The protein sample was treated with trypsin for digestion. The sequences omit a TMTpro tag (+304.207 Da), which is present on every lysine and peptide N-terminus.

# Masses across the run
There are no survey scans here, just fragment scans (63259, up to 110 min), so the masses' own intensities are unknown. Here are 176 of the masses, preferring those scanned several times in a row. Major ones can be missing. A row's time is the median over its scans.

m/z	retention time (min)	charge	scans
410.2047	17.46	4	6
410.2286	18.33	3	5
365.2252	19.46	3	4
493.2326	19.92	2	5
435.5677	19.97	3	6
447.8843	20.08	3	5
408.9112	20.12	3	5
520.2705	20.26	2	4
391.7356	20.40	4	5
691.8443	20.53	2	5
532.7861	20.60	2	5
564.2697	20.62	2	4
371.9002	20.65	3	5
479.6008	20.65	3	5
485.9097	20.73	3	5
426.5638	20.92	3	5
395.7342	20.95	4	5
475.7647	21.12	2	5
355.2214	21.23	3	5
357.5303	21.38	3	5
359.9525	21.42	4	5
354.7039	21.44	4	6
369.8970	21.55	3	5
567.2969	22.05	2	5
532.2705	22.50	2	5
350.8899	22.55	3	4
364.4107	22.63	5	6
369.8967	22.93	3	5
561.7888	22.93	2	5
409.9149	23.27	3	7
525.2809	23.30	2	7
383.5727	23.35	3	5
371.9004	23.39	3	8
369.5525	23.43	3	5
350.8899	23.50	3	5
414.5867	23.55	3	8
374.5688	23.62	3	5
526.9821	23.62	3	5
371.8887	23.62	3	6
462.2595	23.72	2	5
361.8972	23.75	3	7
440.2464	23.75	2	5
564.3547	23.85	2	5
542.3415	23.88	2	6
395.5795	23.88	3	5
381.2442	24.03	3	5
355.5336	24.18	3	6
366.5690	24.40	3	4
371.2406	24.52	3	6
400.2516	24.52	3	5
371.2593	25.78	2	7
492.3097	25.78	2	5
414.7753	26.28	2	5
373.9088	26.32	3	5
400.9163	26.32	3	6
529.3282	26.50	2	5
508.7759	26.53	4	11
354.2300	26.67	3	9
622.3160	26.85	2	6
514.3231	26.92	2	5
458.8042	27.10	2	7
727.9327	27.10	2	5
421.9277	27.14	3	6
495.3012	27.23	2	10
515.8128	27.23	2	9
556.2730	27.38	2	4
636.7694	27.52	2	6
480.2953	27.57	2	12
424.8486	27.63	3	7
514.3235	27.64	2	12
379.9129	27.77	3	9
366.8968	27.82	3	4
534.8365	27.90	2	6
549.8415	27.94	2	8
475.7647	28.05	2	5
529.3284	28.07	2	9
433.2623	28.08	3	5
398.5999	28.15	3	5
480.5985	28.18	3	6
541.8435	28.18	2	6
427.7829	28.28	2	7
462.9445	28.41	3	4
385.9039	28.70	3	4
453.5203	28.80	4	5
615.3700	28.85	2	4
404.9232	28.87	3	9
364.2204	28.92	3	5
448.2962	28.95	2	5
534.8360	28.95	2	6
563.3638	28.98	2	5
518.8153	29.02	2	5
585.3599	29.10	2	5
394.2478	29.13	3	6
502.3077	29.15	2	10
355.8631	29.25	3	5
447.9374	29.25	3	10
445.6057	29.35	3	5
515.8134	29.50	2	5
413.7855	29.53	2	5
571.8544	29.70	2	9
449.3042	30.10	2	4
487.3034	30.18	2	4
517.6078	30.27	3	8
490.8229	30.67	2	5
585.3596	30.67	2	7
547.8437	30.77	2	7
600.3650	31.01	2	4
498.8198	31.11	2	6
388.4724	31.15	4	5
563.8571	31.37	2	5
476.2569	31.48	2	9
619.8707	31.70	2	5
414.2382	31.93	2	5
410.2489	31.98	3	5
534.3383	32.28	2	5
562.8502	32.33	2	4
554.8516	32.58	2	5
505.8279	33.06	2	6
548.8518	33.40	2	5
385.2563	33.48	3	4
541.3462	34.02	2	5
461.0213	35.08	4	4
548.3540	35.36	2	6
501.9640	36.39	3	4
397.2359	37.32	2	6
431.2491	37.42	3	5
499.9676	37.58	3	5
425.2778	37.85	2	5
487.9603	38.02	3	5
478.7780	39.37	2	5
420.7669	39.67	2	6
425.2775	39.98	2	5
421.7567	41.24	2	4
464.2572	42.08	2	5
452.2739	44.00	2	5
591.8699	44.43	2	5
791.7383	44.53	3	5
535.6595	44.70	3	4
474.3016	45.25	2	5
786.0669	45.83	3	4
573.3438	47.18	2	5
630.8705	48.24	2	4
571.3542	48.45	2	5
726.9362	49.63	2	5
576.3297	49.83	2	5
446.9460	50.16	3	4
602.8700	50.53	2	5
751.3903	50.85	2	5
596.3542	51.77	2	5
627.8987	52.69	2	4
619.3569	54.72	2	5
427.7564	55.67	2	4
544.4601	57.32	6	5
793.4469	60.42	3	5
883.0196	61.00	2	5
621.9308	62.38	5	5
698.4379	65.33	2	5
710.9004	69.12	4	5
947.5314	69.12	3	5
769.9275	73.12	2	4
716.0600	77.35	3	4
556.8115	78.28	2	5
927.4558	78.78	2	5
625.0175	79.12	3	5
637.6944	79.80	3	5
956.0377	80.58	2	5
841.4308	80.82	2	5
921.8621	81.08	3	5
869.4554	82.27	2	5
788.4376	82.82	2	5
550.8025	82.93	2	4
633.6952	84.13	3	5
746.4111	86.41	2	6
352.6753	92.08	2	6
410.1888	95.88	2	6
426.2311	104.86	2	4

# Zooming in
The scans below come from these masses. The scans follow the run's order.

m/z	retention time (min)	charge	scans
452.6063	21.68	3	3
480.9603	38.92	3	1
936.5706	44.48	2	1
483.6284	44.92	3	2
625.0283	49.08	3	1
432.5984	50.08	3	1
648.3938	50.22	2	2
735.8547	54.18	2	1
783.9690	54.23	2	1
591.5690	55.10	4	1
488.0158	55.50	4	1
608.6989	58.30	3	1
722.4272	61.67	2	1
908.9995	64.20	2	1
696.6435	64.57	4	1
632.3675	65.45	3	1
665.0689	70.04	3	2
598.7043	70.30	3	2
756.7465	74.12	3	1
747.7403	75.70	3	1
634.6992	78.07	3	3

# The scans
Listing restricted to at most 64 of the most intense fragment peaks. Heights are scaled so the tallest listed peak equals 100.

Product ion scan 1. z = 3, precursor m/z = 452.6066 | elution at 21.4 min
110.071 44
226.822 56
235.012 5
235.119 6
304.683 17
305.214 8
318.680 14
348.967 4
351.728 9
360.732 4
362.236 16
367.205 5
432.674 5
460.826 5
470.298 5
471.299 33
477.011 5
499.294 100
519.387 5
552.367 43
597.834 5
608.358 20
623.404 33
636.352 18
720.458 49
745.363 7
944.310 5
Call: GHHPATK (very high)
Peaks accounted for:
110.071 → H immonium
235.119 → internal HP
305.214 → tag ion
318.680 → b3^2
351.728 → y4-18^2
360.732 → y4^2
362.236 → b1
367.205 → b4^2
471.299 → a2
499.294 → b2
552.367 → y2
608.358 → a3
623.404 → y3
636.352 → b3
720.458 → y4

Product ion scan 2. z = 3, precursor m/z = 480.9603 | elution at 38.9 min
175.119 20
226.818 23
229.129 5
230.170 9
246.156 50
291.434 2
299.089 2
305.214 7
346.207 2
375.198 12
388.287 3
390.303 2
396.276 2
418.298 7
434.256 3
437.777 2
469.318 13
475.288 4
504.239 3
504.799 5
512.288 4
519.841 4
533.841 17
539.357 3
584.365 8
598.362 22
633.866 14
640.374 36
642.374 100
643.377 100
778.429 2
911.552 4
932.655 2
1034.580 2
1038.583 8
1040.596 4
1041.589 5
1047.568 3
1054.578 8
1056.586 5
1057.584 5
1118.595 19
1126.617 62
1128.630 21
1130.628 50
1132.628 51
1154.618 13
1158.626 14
Call: LSKEEAR (very high)
Peaks accounted for:
175.119 → y1
229.129 → y2-17
246.156 → y2
305.214 → tag ion
375.198 → y3
390.303 → a1
418.298 → b1
469.318 → b3^2
475.288 → precursor-17^3
504.239 → y4
512.288 → y6^2
533.841 → b4^2
598.362 → b5^2
778.429 → internal SKEE

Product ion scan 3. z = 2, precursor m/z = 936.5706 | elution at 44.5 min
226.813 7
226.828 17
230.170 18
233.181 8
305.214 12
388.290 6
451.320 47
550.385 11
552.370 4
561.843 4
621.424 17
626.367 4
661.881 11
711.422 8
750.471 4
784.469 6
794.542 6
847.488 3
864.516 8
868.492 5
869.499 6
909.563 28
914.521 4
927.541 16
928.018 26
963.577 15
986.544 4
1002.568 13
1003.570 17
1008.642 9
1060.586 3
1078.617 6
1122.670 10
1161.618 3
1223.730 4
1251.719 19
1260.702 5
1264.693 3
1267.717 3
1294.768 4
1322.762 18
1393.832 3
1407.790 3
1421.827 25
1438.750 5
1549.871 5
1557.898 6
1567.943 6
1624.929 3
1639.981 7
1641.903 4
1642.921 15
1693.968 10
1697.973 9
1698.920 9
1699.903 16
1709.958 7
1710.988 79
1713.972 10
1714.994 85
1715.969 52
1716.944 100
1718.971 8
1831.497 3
Call: GKDVNEAVK (very high)
Peaks accounted for:
305.214 → tag ion
451.320 → y1
550.385 → y2
561.843 → b5^2
621.424 → y3
626.367 → b6^2
661.881 → b7^2
711.422 → b8^2
750.471 → y4
794.542 → b2
847.488 → y5-17
864.516 → y5
909.563 → b3
963.577 → y6
1008.642 → b4
1060.586 → y7-18
1078.617 → y7
1122.670 → b5
1223.730 → a6
1251.719 → b6
1294.768 → a7
1322.762 → b7
1393.832 → a8
1421.827 → b8

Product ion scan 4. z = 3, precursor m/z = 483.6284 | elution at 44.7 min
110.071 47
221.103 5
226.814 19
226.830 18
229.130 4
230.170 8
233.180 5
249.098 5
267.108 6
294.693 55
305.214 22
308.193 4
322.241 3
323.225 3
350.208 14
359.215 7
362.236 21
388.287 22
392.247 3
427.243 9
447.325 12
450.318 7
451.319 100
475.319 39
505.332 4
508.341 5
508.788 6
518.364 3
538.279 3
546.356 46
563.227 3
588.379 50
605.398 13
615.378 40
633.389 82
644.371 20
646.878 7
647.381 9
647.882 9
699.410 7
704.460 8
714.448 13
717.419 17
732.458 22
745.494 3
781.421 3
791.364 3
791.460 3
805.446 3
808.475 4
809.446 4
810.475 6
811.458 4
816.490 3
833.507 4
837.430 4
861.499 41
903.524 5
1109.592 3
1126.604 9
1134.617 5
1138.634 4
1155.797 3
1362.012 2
Call: GIASVEHK (very high)
Peaks accounted for:
110.071 → H immonium
249.098 → internal EH-18
267.108 → internal EH
294.693 → y2^2
305.214 → tag ion
350.208 → y3-18^2
359.215 → y3^2
362.236 → b1
447.325 → a2
451.319 → y1
475.319 → b2
518.364 → a3
546.356 → b3
588.379 → y2
615.378 → b4-18
633.389 → b4
699.410 → y3-18
704.460 → a5
714.448 → b5-18
717.419 → y3
732.458 → b5
816.490 → y4
833.507 → a6
861.499 → b6
903.524 → y5

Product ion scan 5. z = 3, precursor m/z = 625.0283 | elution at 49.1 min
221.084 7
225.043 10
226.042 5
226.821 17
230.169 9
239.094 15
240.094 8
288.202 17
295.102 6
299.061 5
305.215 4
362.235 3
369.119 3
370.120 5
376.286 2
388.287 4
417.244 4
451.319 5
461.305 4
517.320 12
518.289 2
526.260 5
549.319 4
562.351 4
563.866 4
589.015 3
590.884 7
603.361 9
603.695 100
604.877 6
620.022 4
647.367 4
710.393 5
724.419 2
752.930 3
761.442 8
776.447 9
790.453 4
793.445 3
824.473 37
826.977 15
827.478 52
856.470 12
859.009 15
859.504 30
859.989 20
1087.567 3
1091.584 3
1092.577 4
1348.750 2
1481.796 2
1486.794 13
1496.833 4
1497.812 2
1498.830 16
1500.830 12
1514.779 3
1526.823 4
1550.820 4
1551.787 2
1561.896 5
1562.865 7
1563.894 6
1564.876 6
Call: GVTVDKM[Oxidation]TELR (high)
Peaks accounted for:
288.202 → y2
305.215 → tag ion
362.235 → b1
417.244 → y3
461.305 → b2
517.320 → y6-64^2
518.289 → y4
549.319 → y6^2
562.351 → b3
603.695 → precursor-64^3
604.877 → b6^2
647.367 → y8-18^2
776.447 → b5
793.445 → b9^2

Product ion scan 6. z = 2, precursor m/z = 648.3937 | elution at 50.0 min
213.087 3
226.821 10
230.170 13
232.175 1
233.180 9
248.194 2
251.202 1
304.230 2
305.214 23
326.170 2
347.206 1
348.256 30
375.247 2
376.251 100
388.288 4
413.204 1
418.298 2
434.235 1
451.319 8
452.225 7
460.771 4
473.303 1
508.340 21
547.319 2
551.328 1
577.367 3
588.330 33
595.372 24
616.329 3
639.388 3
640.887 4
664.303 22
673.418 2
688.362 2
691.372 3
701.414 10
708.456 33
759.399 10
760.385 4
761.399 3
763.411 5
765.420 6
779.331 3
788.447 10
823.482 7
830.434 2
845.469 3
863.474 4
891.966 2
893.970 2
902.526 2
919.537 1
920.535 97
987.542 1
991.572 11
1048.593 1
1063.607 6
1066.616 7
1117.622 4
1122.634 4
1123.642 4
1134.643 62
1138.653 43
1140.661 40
Call: APDLSGK (very high)
Peaks accounted for:
213.087 → internal PD
305.214 → tag ion
326.170 → internal PDL
348.256 → a1
376.251 → b1
413.204 → internal PDLS
451.319 → y1
460.771 → y6^2
473.303 → b2
508.340 → y2
577.367 → y3-18
588.330 → b3
595.372 → y3
639.388 → precursor-18^2
673.418 → a4
701.414 → b4
708.456 → y4
788.447 → b5
823.482 → y5
845.469 → b6
902.526 → y6-18
920.535 → y6

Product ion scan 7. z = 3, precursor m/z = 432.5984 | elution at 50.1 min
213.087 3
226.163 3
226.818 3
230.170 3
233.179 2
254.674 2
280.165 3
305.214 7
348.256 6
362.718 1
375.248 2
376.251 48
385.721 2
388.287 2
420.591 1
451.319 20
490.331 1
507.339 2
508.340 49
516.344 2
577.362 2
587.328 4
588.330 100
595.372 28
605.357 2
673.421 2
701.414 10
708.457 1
The same neutral mass as scan 6, in a different charge state and at about the same time. Shared peaks include scan 6's b1, b3, b4, y1, y2, y3 and y4.
Call: APDLSGK (very high)
Peaks accounted for:
213.087 → internal PD
226.163 → y1^2
254.674 → y2^2
305.214 → tag ion
348.256 → a1
376.251 → b1
451.319 → y1
490.331 → y2-18
508.340 → y2
577.362 → y3-18
588.330 → b3
595.372 → y3
673.421 → a4
701.414 → b4
708.457 → y4

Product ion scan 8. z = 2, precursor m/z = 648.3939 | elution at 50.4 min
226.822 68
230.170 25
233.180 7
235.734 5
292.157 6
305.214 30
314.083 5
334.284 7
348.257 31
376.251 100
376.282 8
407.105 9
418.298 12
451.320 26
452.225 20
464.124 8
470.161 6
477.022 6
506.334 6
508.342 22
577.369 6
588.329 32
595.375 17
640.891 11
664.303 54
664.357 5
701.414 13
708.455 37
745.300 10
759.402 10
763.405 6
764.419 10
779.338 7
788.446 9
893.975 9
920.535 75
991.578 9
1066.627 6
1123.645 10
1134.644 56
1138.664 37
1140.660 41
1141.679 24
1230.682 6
Same neutral mass as scan 7, in a different charge state and at about the same time. The peaks in common include that scan's b1, b3, b4, y1, y2, y3 and y4.
Call: APDLSGK (very high)
Peaks accounted for:
305.214 → tag ion
348.257 → a1
376.251 → b1
451.320 → y1
508.342 → y2
588.329 → b3
595.375 → y3
701.414 → b4
708.455 → y4
788.446 → b5
920.535 → y6

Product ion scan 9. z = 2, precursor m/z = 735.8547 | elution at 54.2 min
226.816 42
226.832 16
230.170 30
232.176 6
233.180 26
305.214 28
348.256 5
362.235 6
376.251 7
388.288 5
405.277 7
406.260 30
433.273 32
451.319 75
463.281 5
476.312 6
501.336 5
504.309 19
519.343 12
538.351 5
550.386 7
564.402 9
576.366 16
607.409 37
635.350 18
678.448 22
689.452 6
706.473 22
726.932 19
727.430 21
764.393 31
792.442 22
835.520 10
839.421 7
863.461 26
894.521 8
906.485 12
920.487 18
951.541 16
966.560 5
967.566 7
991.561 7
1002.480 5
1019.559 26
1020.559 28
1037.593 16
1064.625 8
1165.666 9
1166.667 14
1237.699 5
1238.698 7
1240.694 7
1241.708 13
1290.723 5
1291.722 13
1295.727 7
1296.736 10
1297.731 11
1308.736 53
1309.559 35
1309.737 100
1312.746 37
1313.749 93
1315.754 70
Call: unidentified
A peptide near this m/z would explain some peaks: QAMEVGVK/2 at m/z 735.43, with y1 451.319, b2 504.309, y2 550.386, y3 607.409, b3 635.350, y4 706.473, b4 764.393, y5 835.520, b5 863.461, b6 920.487, y6 966.560, y7 1037.593

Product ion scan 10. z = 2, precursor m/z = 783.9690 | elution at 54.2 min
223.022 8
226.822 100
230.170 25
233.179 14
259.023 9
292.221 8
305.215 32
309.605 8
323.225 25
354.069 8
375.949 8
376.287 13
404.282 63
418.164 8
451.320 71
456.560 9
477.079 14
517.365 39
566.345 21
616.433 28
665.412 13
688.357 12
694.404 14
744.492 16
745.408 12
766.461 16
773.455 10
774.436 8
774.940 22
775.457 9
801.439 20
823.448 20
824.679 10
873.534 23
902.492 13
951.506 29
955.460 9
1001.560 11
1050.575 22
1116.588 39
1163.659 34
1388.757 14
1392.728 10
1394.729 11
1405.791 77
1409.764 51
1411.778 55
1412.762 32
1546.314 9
Call: VLVQENEK (very high)
Peaks accounted for:
305.215 → tag ion
376.287 → a1
404.282 → b1
451.320 → y1
517.365 → b2
616.433 → b3
694.404 → y3
744.492 → b4
775.457 → precursor-17^2
823.448 → y4
873.534 → b5
951.506 → y5
1050.575 → y6
1163.659 → y7

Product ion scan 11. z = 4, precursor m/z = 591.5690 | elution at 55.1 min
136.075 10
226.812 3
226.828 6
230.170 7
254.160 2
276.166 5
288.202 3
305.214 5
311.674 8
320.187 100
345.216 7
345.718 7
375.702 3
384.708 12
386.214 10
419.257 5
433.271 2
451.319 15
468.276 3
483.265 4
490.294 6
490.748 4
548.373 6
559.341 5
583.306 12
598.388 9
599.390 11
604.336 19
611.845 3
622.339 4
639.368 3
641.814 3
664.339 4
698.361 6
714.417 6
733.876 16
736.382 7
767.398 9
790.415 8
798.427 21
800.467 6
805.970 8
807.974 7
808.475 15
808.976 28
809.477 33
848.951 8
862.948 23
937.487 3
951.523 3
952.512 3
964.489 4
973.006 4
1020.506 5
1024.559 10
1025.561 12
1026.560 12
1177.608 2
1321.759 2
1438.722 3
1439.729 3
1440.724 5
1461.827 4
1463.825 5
Call: NANYLAIYRPDEPRPNR (very high)
Peaks accounted for:
136.075 → Y immonium
254.160 → internal RP
305.214 → tag ion
311.674 → y5-17^2
320.187 → y5^2
375.702 → y6-18^2
384.708 → y6^2
386.214 → y3
419.257 → b1
490.294 → b2
490.748 → y8^2
604.336 → b3
622.339 → y5-17
639.368 → y5
641.814 → y10-17^2
698.361 → y11-17^2
733.876 → y12-17^2
767.398 → b4
790.415 → y13-17^2
798.427 → b11^2
862.948 → b12^2
937.487 → y15^2
951.523 → b6
964.489 → y16-17^2
973.006 → y16^2

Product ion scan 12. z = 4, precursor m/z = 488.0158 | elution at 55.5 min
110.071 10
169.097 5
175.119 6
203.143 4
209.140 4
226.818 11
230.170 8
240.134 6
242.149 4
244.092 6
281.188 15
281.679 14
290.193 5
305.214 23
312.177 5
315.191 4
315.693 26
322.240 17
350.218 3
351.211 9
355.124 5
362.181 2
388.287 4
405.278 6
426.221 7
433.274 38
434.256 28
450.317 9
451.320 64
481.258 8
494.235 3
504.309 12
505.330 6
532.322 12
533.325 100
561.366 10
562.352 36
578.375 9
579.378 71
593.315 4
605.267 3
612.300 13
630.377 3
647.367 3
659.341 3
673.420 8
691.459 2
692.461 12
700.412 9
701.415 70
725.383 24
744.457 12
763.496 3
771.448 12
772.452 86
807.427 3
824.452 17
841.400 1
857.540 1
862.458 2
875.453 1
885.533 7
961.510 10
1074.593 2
Call: QAQDQLHVLWNHR (very high)
Peaks accounted for:
110.071 → H immonium
175.119 → y1
305.214 → tag ion
312.177 → y2
405.278 → a1
426.221 → y3
433.274 → b1
481.258 → y7^2
504.309 → b2
593.315 → y9-17^2
612.300 → y4
659.341 → y10^2
725.383 → y5
807.427 → y6-17
824.452 → y6
875.453 → b5
961.510 → y7
1074.593 → y8
Further peaks fit a co-eluting peptide: EVPAAIQK/3 at m/z 488.64, with y1 451.320, b2 533.325, y2 579.378, b3 630.377, y3 692.461, b4 701.415, y4 763.496, b5 772.452, b6 885.533

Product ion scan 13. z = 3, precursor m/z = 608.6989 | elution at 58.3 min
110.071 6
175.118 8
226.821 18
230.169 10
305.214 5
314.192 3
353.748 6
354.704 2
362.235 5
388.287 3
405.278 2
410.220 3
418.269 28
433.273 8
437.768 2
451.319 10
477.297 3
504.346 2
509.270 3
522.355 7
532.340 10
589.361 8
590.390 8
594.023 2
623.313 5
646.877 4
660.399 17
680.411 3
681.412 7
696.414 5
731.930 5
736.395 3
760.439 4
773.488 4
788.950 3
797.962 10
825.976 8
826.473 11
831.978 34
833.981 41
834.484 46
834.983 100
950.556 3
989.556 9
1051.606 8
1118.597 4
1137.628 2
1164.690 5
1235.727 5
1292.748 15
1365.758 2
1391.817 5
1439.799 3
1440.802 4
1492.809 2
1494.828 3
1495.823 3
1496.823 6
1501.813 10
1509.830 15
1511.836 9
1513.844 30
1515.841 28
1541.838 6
Call: GAVGALTDEVKR (very high)
Peaks accounted for:
175.118 → y1
305.214 → tag ion
353.748 → y3^2
362.235 → b1
405.278 → a2
418.269 → y4^2
433.273 → b2
504.346 → a3
532.340 → b3
589.361 → b4
590.390 → y2-17
646.877 → y9^2
660.399 → b5
696.414 → y10^2
731.930 → y11^2
773.488 → b6
950.556 → y5
989.556 → b8
1051.606 → y6
1118.597 → b9
1164.690 → y7
1235.727 → y8
1292.748 → y9
1391.817 → y10

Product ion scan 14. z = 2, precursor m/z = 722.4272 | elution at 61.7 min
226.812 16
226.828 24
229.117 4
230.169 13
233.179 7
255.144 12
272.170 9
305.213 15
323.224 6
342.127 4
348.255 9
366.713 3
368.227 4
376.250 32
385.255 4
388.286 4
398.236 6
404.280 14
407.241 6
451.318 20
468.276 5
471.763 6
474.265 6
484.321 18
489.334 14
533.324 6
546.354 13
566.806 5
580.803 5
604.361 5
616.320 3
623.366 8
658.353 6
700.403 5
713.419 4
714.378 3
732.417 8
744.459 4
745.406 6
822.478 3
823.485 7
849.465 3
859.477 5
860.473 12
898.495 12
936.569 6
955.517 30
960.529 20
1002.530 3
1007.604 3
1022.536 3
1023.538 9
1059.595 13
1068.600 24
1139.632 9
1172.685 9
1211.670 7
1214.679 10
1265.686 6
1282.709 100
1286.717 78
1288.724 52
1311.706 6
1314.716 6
Call: ALGPTSEVLPR (very high)
Peaks accounted for:
255.144 → y2-17
272.170 → y2
305.213 → tag ion
348.255 → a1
368.227 → y3-17
376.250 → b1
385.255 → y3
484.321 → y4
489.334 → b2
546.354 → b3
700.403 → y6
713.419 → precursor-18^2
744.459 → b5
898.495 → y8
955.517 → y9
960.529 → b7
1059.595 → b8
1068.600 → y10
1172.685 → b9
Further peaks fit a co-eluting peptide: LDAQQYHALTVGDK/3 at m/z 723.07, with y1 451.318, b2 533.324, b3 604.361, y3 623.366, b4 732.417, y5 823.485, b5 860.473, y6 936.569, y7 1007.604, b6 1023.538

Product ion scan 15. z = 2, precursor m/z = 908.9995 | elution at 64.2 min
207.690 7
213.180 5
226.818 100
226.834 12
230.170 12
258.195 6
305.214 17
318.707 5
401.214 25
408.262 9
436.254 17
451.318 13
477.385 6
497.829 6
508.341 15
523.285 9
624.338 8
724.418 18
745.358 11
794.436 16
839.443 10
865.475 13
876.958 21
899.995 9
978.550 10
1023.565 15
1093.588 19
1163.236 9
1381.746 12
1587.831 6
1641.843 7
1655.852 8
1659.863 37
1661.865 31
Call: MSTGLALDSEGK (very high)
Peaks accounted for:
305.214 → tag ion
408.262 → a1
436.254 → b1
451.318 → y1
508.341 → y2
523.285 → b2
624.338 → b3
724.418 → y4
794.436 → b5
839.443 → y5
865.475 → b6
899.995 → precursor-18^2
978.550 → b7
1023.565 → y7
1093.588 → b8
1381.746 → y11

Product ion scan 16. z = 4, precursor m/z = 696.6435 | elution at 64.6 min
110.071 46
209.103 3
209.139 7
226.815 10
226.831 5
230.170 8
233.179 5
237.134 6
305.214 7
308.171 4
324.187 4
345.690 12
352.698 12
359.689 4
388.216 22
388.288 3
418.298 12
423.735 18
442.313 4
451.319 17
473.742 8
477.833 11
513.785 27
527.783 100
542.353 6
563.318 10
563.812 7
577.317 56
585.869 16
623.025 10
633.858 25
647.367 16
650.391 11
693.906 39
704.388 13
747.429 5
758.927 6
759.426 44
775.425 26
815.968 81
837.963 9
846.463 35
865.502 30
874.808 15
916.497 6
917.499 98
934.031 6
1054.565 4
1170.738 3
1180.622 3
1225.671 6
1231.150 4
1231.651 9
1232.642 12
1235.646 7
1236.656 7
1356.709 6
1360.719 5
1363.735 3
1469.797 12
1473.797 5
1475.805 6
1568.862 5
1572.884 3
Call: INDGAAAHVLMSESEAKK (very high)
Peaks accounted for:
110.071 → H immonium
209.103 → internal AH
209.139 → internal HV-28
237.134 → internal HV
305.214 → tag ion
308.171 → internal AHV
418.298 → b1
442.313 → y2^2
451.319 → y1
477.833 → y3^2
527.783 → b8^2
542.353 → y4^2
563.812 → y16^4
577.317 → b9^2
585.869 → y5^2
623.025 → y11^3
633.858 → b10^2
647.367 → b3
650.391 → y6^2
693.906 → y7^2
704.388 → b4
747.429 → a5
759.426 → y8^2
775.425 → b5
815.968 → y9^2
846.463 → b6
865.502 → y10^2
917.499 → b7
934.031 → y11^2
1054.565 → b8
1170.738 → y5

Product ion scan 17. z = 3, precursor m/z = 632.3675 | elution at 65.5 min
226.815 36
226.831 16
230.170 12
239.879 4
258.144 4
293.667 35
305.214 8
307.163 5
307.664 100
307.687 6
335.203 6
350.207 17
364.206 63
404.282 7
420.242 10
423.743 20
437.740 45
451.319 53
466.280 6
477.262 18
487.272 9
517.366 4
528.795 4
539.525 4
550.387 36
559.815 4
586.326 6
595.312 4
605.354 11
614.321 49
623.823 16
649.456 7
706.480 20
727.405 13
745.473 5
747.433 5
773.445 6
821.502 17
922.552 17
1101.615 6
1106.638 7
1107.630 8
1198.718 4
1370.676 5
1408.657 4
Call: N[Deamidated]GHLFVTDGVVK (very high)
Peaks accounted for:
305.214 → tag ion
307.664 → b3^2
364.206 → b4^2
420.242 → b1
437.740 → b5^2
451.319 → y1
477.262 → b2
487.272 → b6^2
528.795 → b7-18^2
550.387 → y2
586.326 → a3
595.312 → b8^2
614.321 → b3
623.823 → b9^2
649.456 → y3
706.480 → y4
727.405 → b4
821.502 → y5
922.552 → y6

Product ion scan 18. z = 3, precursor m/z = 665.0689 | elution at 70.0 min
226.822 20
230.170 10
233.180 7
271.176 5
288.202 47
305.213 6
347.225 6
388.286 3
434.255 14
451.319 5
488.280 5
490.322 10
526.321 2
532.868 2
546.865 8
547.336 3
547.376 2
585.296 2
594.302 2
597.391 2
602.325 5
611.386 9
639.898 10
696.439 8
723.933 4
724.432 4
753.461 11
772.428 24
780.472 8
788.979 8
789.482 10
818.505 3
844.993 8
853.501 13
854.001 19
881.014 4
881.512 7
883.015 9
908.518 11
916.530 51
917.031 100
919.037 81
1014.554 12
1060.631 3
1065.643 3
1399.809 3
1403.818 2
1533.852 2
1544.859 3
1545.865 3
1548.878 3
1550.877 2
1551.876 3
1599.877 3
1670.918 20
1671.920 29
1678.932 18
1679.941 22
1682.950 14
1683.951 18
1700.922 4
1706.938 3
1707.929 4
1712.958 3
Call: ELKLEGLNAEIR (very high)
Peaks accounted for:
271.176 → y2-17
288.202 → y2
305.213 → tag ion
434.255 → b1
488.280 → y4
490.322 → b3^2
546.865 → b4^2
547.336 → b2
585.296 → y5-17
602.325 → y5
611.386 → b5^2
639.898 → b6^2
696.439 → b7^2
723.933 → y10^2
724.432 → y10^2 13C
753.461 → b8^2
772.428 → y7
780.472 → y11^2
788.979 → b9^2
789.482 → b9^2 13C
844.993 → b10-17^2
853.501 → b10^2
854.001 → b10^2 13C
1014.554 → y9

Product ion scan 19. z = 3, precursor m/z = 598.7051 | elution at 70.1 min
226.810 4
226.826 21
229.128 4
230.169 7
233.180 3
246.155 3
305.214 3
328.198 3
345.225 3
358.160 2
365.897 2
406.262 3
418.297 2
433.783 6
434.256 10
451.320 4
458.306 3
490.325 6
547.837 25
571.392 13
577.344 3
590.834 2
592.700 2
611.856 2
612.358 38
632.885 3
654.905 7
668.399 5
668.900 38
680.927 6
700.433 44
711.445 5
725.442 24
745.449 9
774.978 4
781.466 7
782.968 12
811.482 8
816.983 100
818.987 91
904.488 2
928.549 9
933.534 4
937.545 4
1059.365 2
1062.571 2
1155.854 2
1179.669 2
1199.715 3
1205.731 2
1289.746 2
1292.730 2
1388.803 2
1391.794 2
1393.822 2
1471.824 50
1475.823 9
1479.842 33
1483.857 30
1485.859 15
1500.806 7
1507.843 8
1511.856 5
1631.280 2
Call: EKLDELIVAR (very high)
Peaks accounted for:
229.128 → y2-17
246.155 → y2
305.214 → tag ion
328.198 → y3-17
345.225 → y3
358.160 → internal LDE
406.262 → a1
433.783 → b2^2
434.256 → b1
458.306 → y4
490.325 → b3^2
547.837 → b4^2
571.392 → y5
592.700 → precursor-18^3
612.358 → b5^2
668.900 → b6^2
680.927 → y9^2
700.433 → y6
725.442 → b7^2
774.978 → b8^2
928.549 → y8

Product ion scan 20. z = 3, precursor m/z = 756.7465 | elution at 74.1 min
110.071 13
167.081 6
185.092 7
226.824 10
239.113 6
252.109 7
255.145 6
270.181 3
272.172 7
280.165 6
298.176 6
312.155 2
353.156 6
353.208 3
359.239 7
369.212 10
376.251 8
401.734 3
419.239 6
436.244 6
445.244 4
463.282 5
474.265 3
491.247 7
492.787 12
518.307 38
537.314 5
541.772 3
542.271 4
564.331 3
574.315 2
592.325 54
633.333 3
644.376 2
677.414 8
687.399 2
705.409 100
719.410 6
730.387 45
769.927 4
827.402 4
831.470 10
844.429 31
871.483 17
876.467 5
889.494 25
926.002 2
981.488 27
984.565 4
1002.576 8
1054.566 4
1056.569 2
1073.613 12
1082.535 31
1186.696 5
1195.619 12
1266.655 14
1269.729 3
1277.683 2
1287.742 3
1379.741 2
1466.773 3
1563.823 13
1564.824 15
Call: ASEIPSIAITHNPDVFPR (very high)
Peaks accounted for:
110.071 → H immonium
167.081 → internal PS-18
185.092 → internal PS
239.113 → internal TH
252.109 → internal HN
255.145 → y2-17
272.172 → y2
280.165 → internal IPS-18
298.176 → internal IPS
312.155 → internal PDV
353.156 → internal THN
369.212 → internal PSIA
376.251 → b1
419.239 → y3
463.282 → b2
491.247 → y8^2
518.307 → y4
541.772 → y9^2
564.331 → a3
574.315 → b3-18
592.325 → b3
633.333 → y5
677.414 → a4
687.399 → b4-18
705.409 → b4
730.387 → y6
769.927 → b12^2
827.402 → y7-17
844.429 → y7
871.483 → b6-18
889.494 → b6
981.488 → y8
984.565 → b7-18
1002.576 → b7
1073.613 → b8
1082.535 → y9
1186.696 → b9
1195.619 → y10
1266.655 → y11
1269.729 → b10-18
1287.742 → b10
1379.741 → y12
1466.773 → y13
1563.823 → y14
1564.824 → y14 13C

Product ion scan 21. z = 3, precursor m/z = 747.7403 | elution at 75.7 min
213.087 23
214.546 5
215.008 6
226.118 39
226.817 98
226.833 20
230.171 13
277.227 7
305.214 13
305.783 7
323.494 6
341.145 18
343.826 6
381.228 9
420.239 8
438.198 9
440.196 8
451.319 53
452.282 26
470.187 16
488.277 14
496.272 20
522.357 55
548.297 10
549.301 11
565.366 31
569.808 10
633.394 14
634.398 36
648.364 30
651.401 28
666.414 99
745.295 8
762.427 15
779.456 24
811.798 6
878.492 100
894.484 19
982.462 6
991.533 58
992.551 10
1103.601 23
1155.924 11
Call: FITPDPQFPDQEAK (very high)
Peaks accounted for:
213.087 → internal PD
226.118 → internal PQ
305.214 → tag ion
341.145 → internal DPQ
381.228 → y4-18^2
438.198 → internal PDPQ
451.319 → y1
452.282 → b1
470.187 → internal PDQE
496.272 → y6^2
522.357 → y2
565.366 → b2
569.808 → y7^2
633.394 → y3-18
651.401 → y3
666.414 → b3
762.427 → y4-17
779.456 → y4
878.492 → b5
894.484 → y5
991.533 → y6
1103.601 → b7

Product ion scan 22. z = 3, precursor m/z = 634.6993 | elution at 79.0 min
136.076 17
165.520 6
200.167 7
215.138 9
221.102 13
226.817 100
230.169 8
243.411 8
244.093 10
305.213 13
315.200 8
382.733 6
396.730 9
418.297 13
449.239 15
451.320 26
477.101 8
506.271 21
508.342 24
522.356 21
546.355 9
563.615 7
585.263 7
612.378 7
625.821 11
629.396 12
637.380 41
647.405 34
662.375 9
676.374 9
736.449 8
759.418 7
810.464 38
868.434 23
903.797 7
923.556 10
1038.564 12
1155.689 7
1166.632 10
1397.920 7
Call: LQTYIDQVEGK (very high)
Peaks accounted for:
136.076 → Y immonium
244.093 → internal DQ
305.213 → tag ion
418.297 → b1
451.320 → y1
508.342 → y2
546.355 → b2
629.396 → b3-18
637.380 → y3
647.405 → b3
736.449 → y4
810.464 → b4
923.556 → b5
1038.564 → b6
1166.632 → b7

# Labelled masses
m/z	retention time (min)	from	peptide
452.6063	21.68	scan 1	GHHPATK
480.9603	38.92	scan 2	LSKEEAR
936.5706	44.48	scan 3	GKDVNEAVK
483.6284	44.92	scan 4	GIASVEHK
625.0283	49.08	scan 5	GVTVDKM[Oxidation]TELR
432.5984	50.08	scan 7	APDLSGK
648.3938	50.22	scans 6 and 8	APDLSGK
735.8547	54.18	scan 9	not assigned
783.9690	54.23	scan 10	VLVQENEK
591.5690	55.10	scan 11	NANYLAIYRPDEPRPNR
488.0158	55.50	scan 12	QAQDQLHVLWNHR
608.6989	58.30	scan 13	GAVGALTDEVKR
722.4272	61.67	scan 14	ALGPTSEVLPR
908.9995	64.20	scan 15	MSTGLALDSEGK
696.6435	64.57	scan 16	INDGAAAHVLMSESEAKK
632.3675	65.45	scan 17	N[Deamidated]GHLFVTDGVVK
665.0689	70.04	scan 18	ELKLEGLNAEIR
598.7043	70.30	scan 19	EKLDELIVAR
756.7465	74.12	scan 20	ASEIPSIAITHNPDVFPR
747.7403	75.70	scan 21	FITPDPQFPDQEAK
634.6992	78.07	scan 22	LQTYIDQVEGK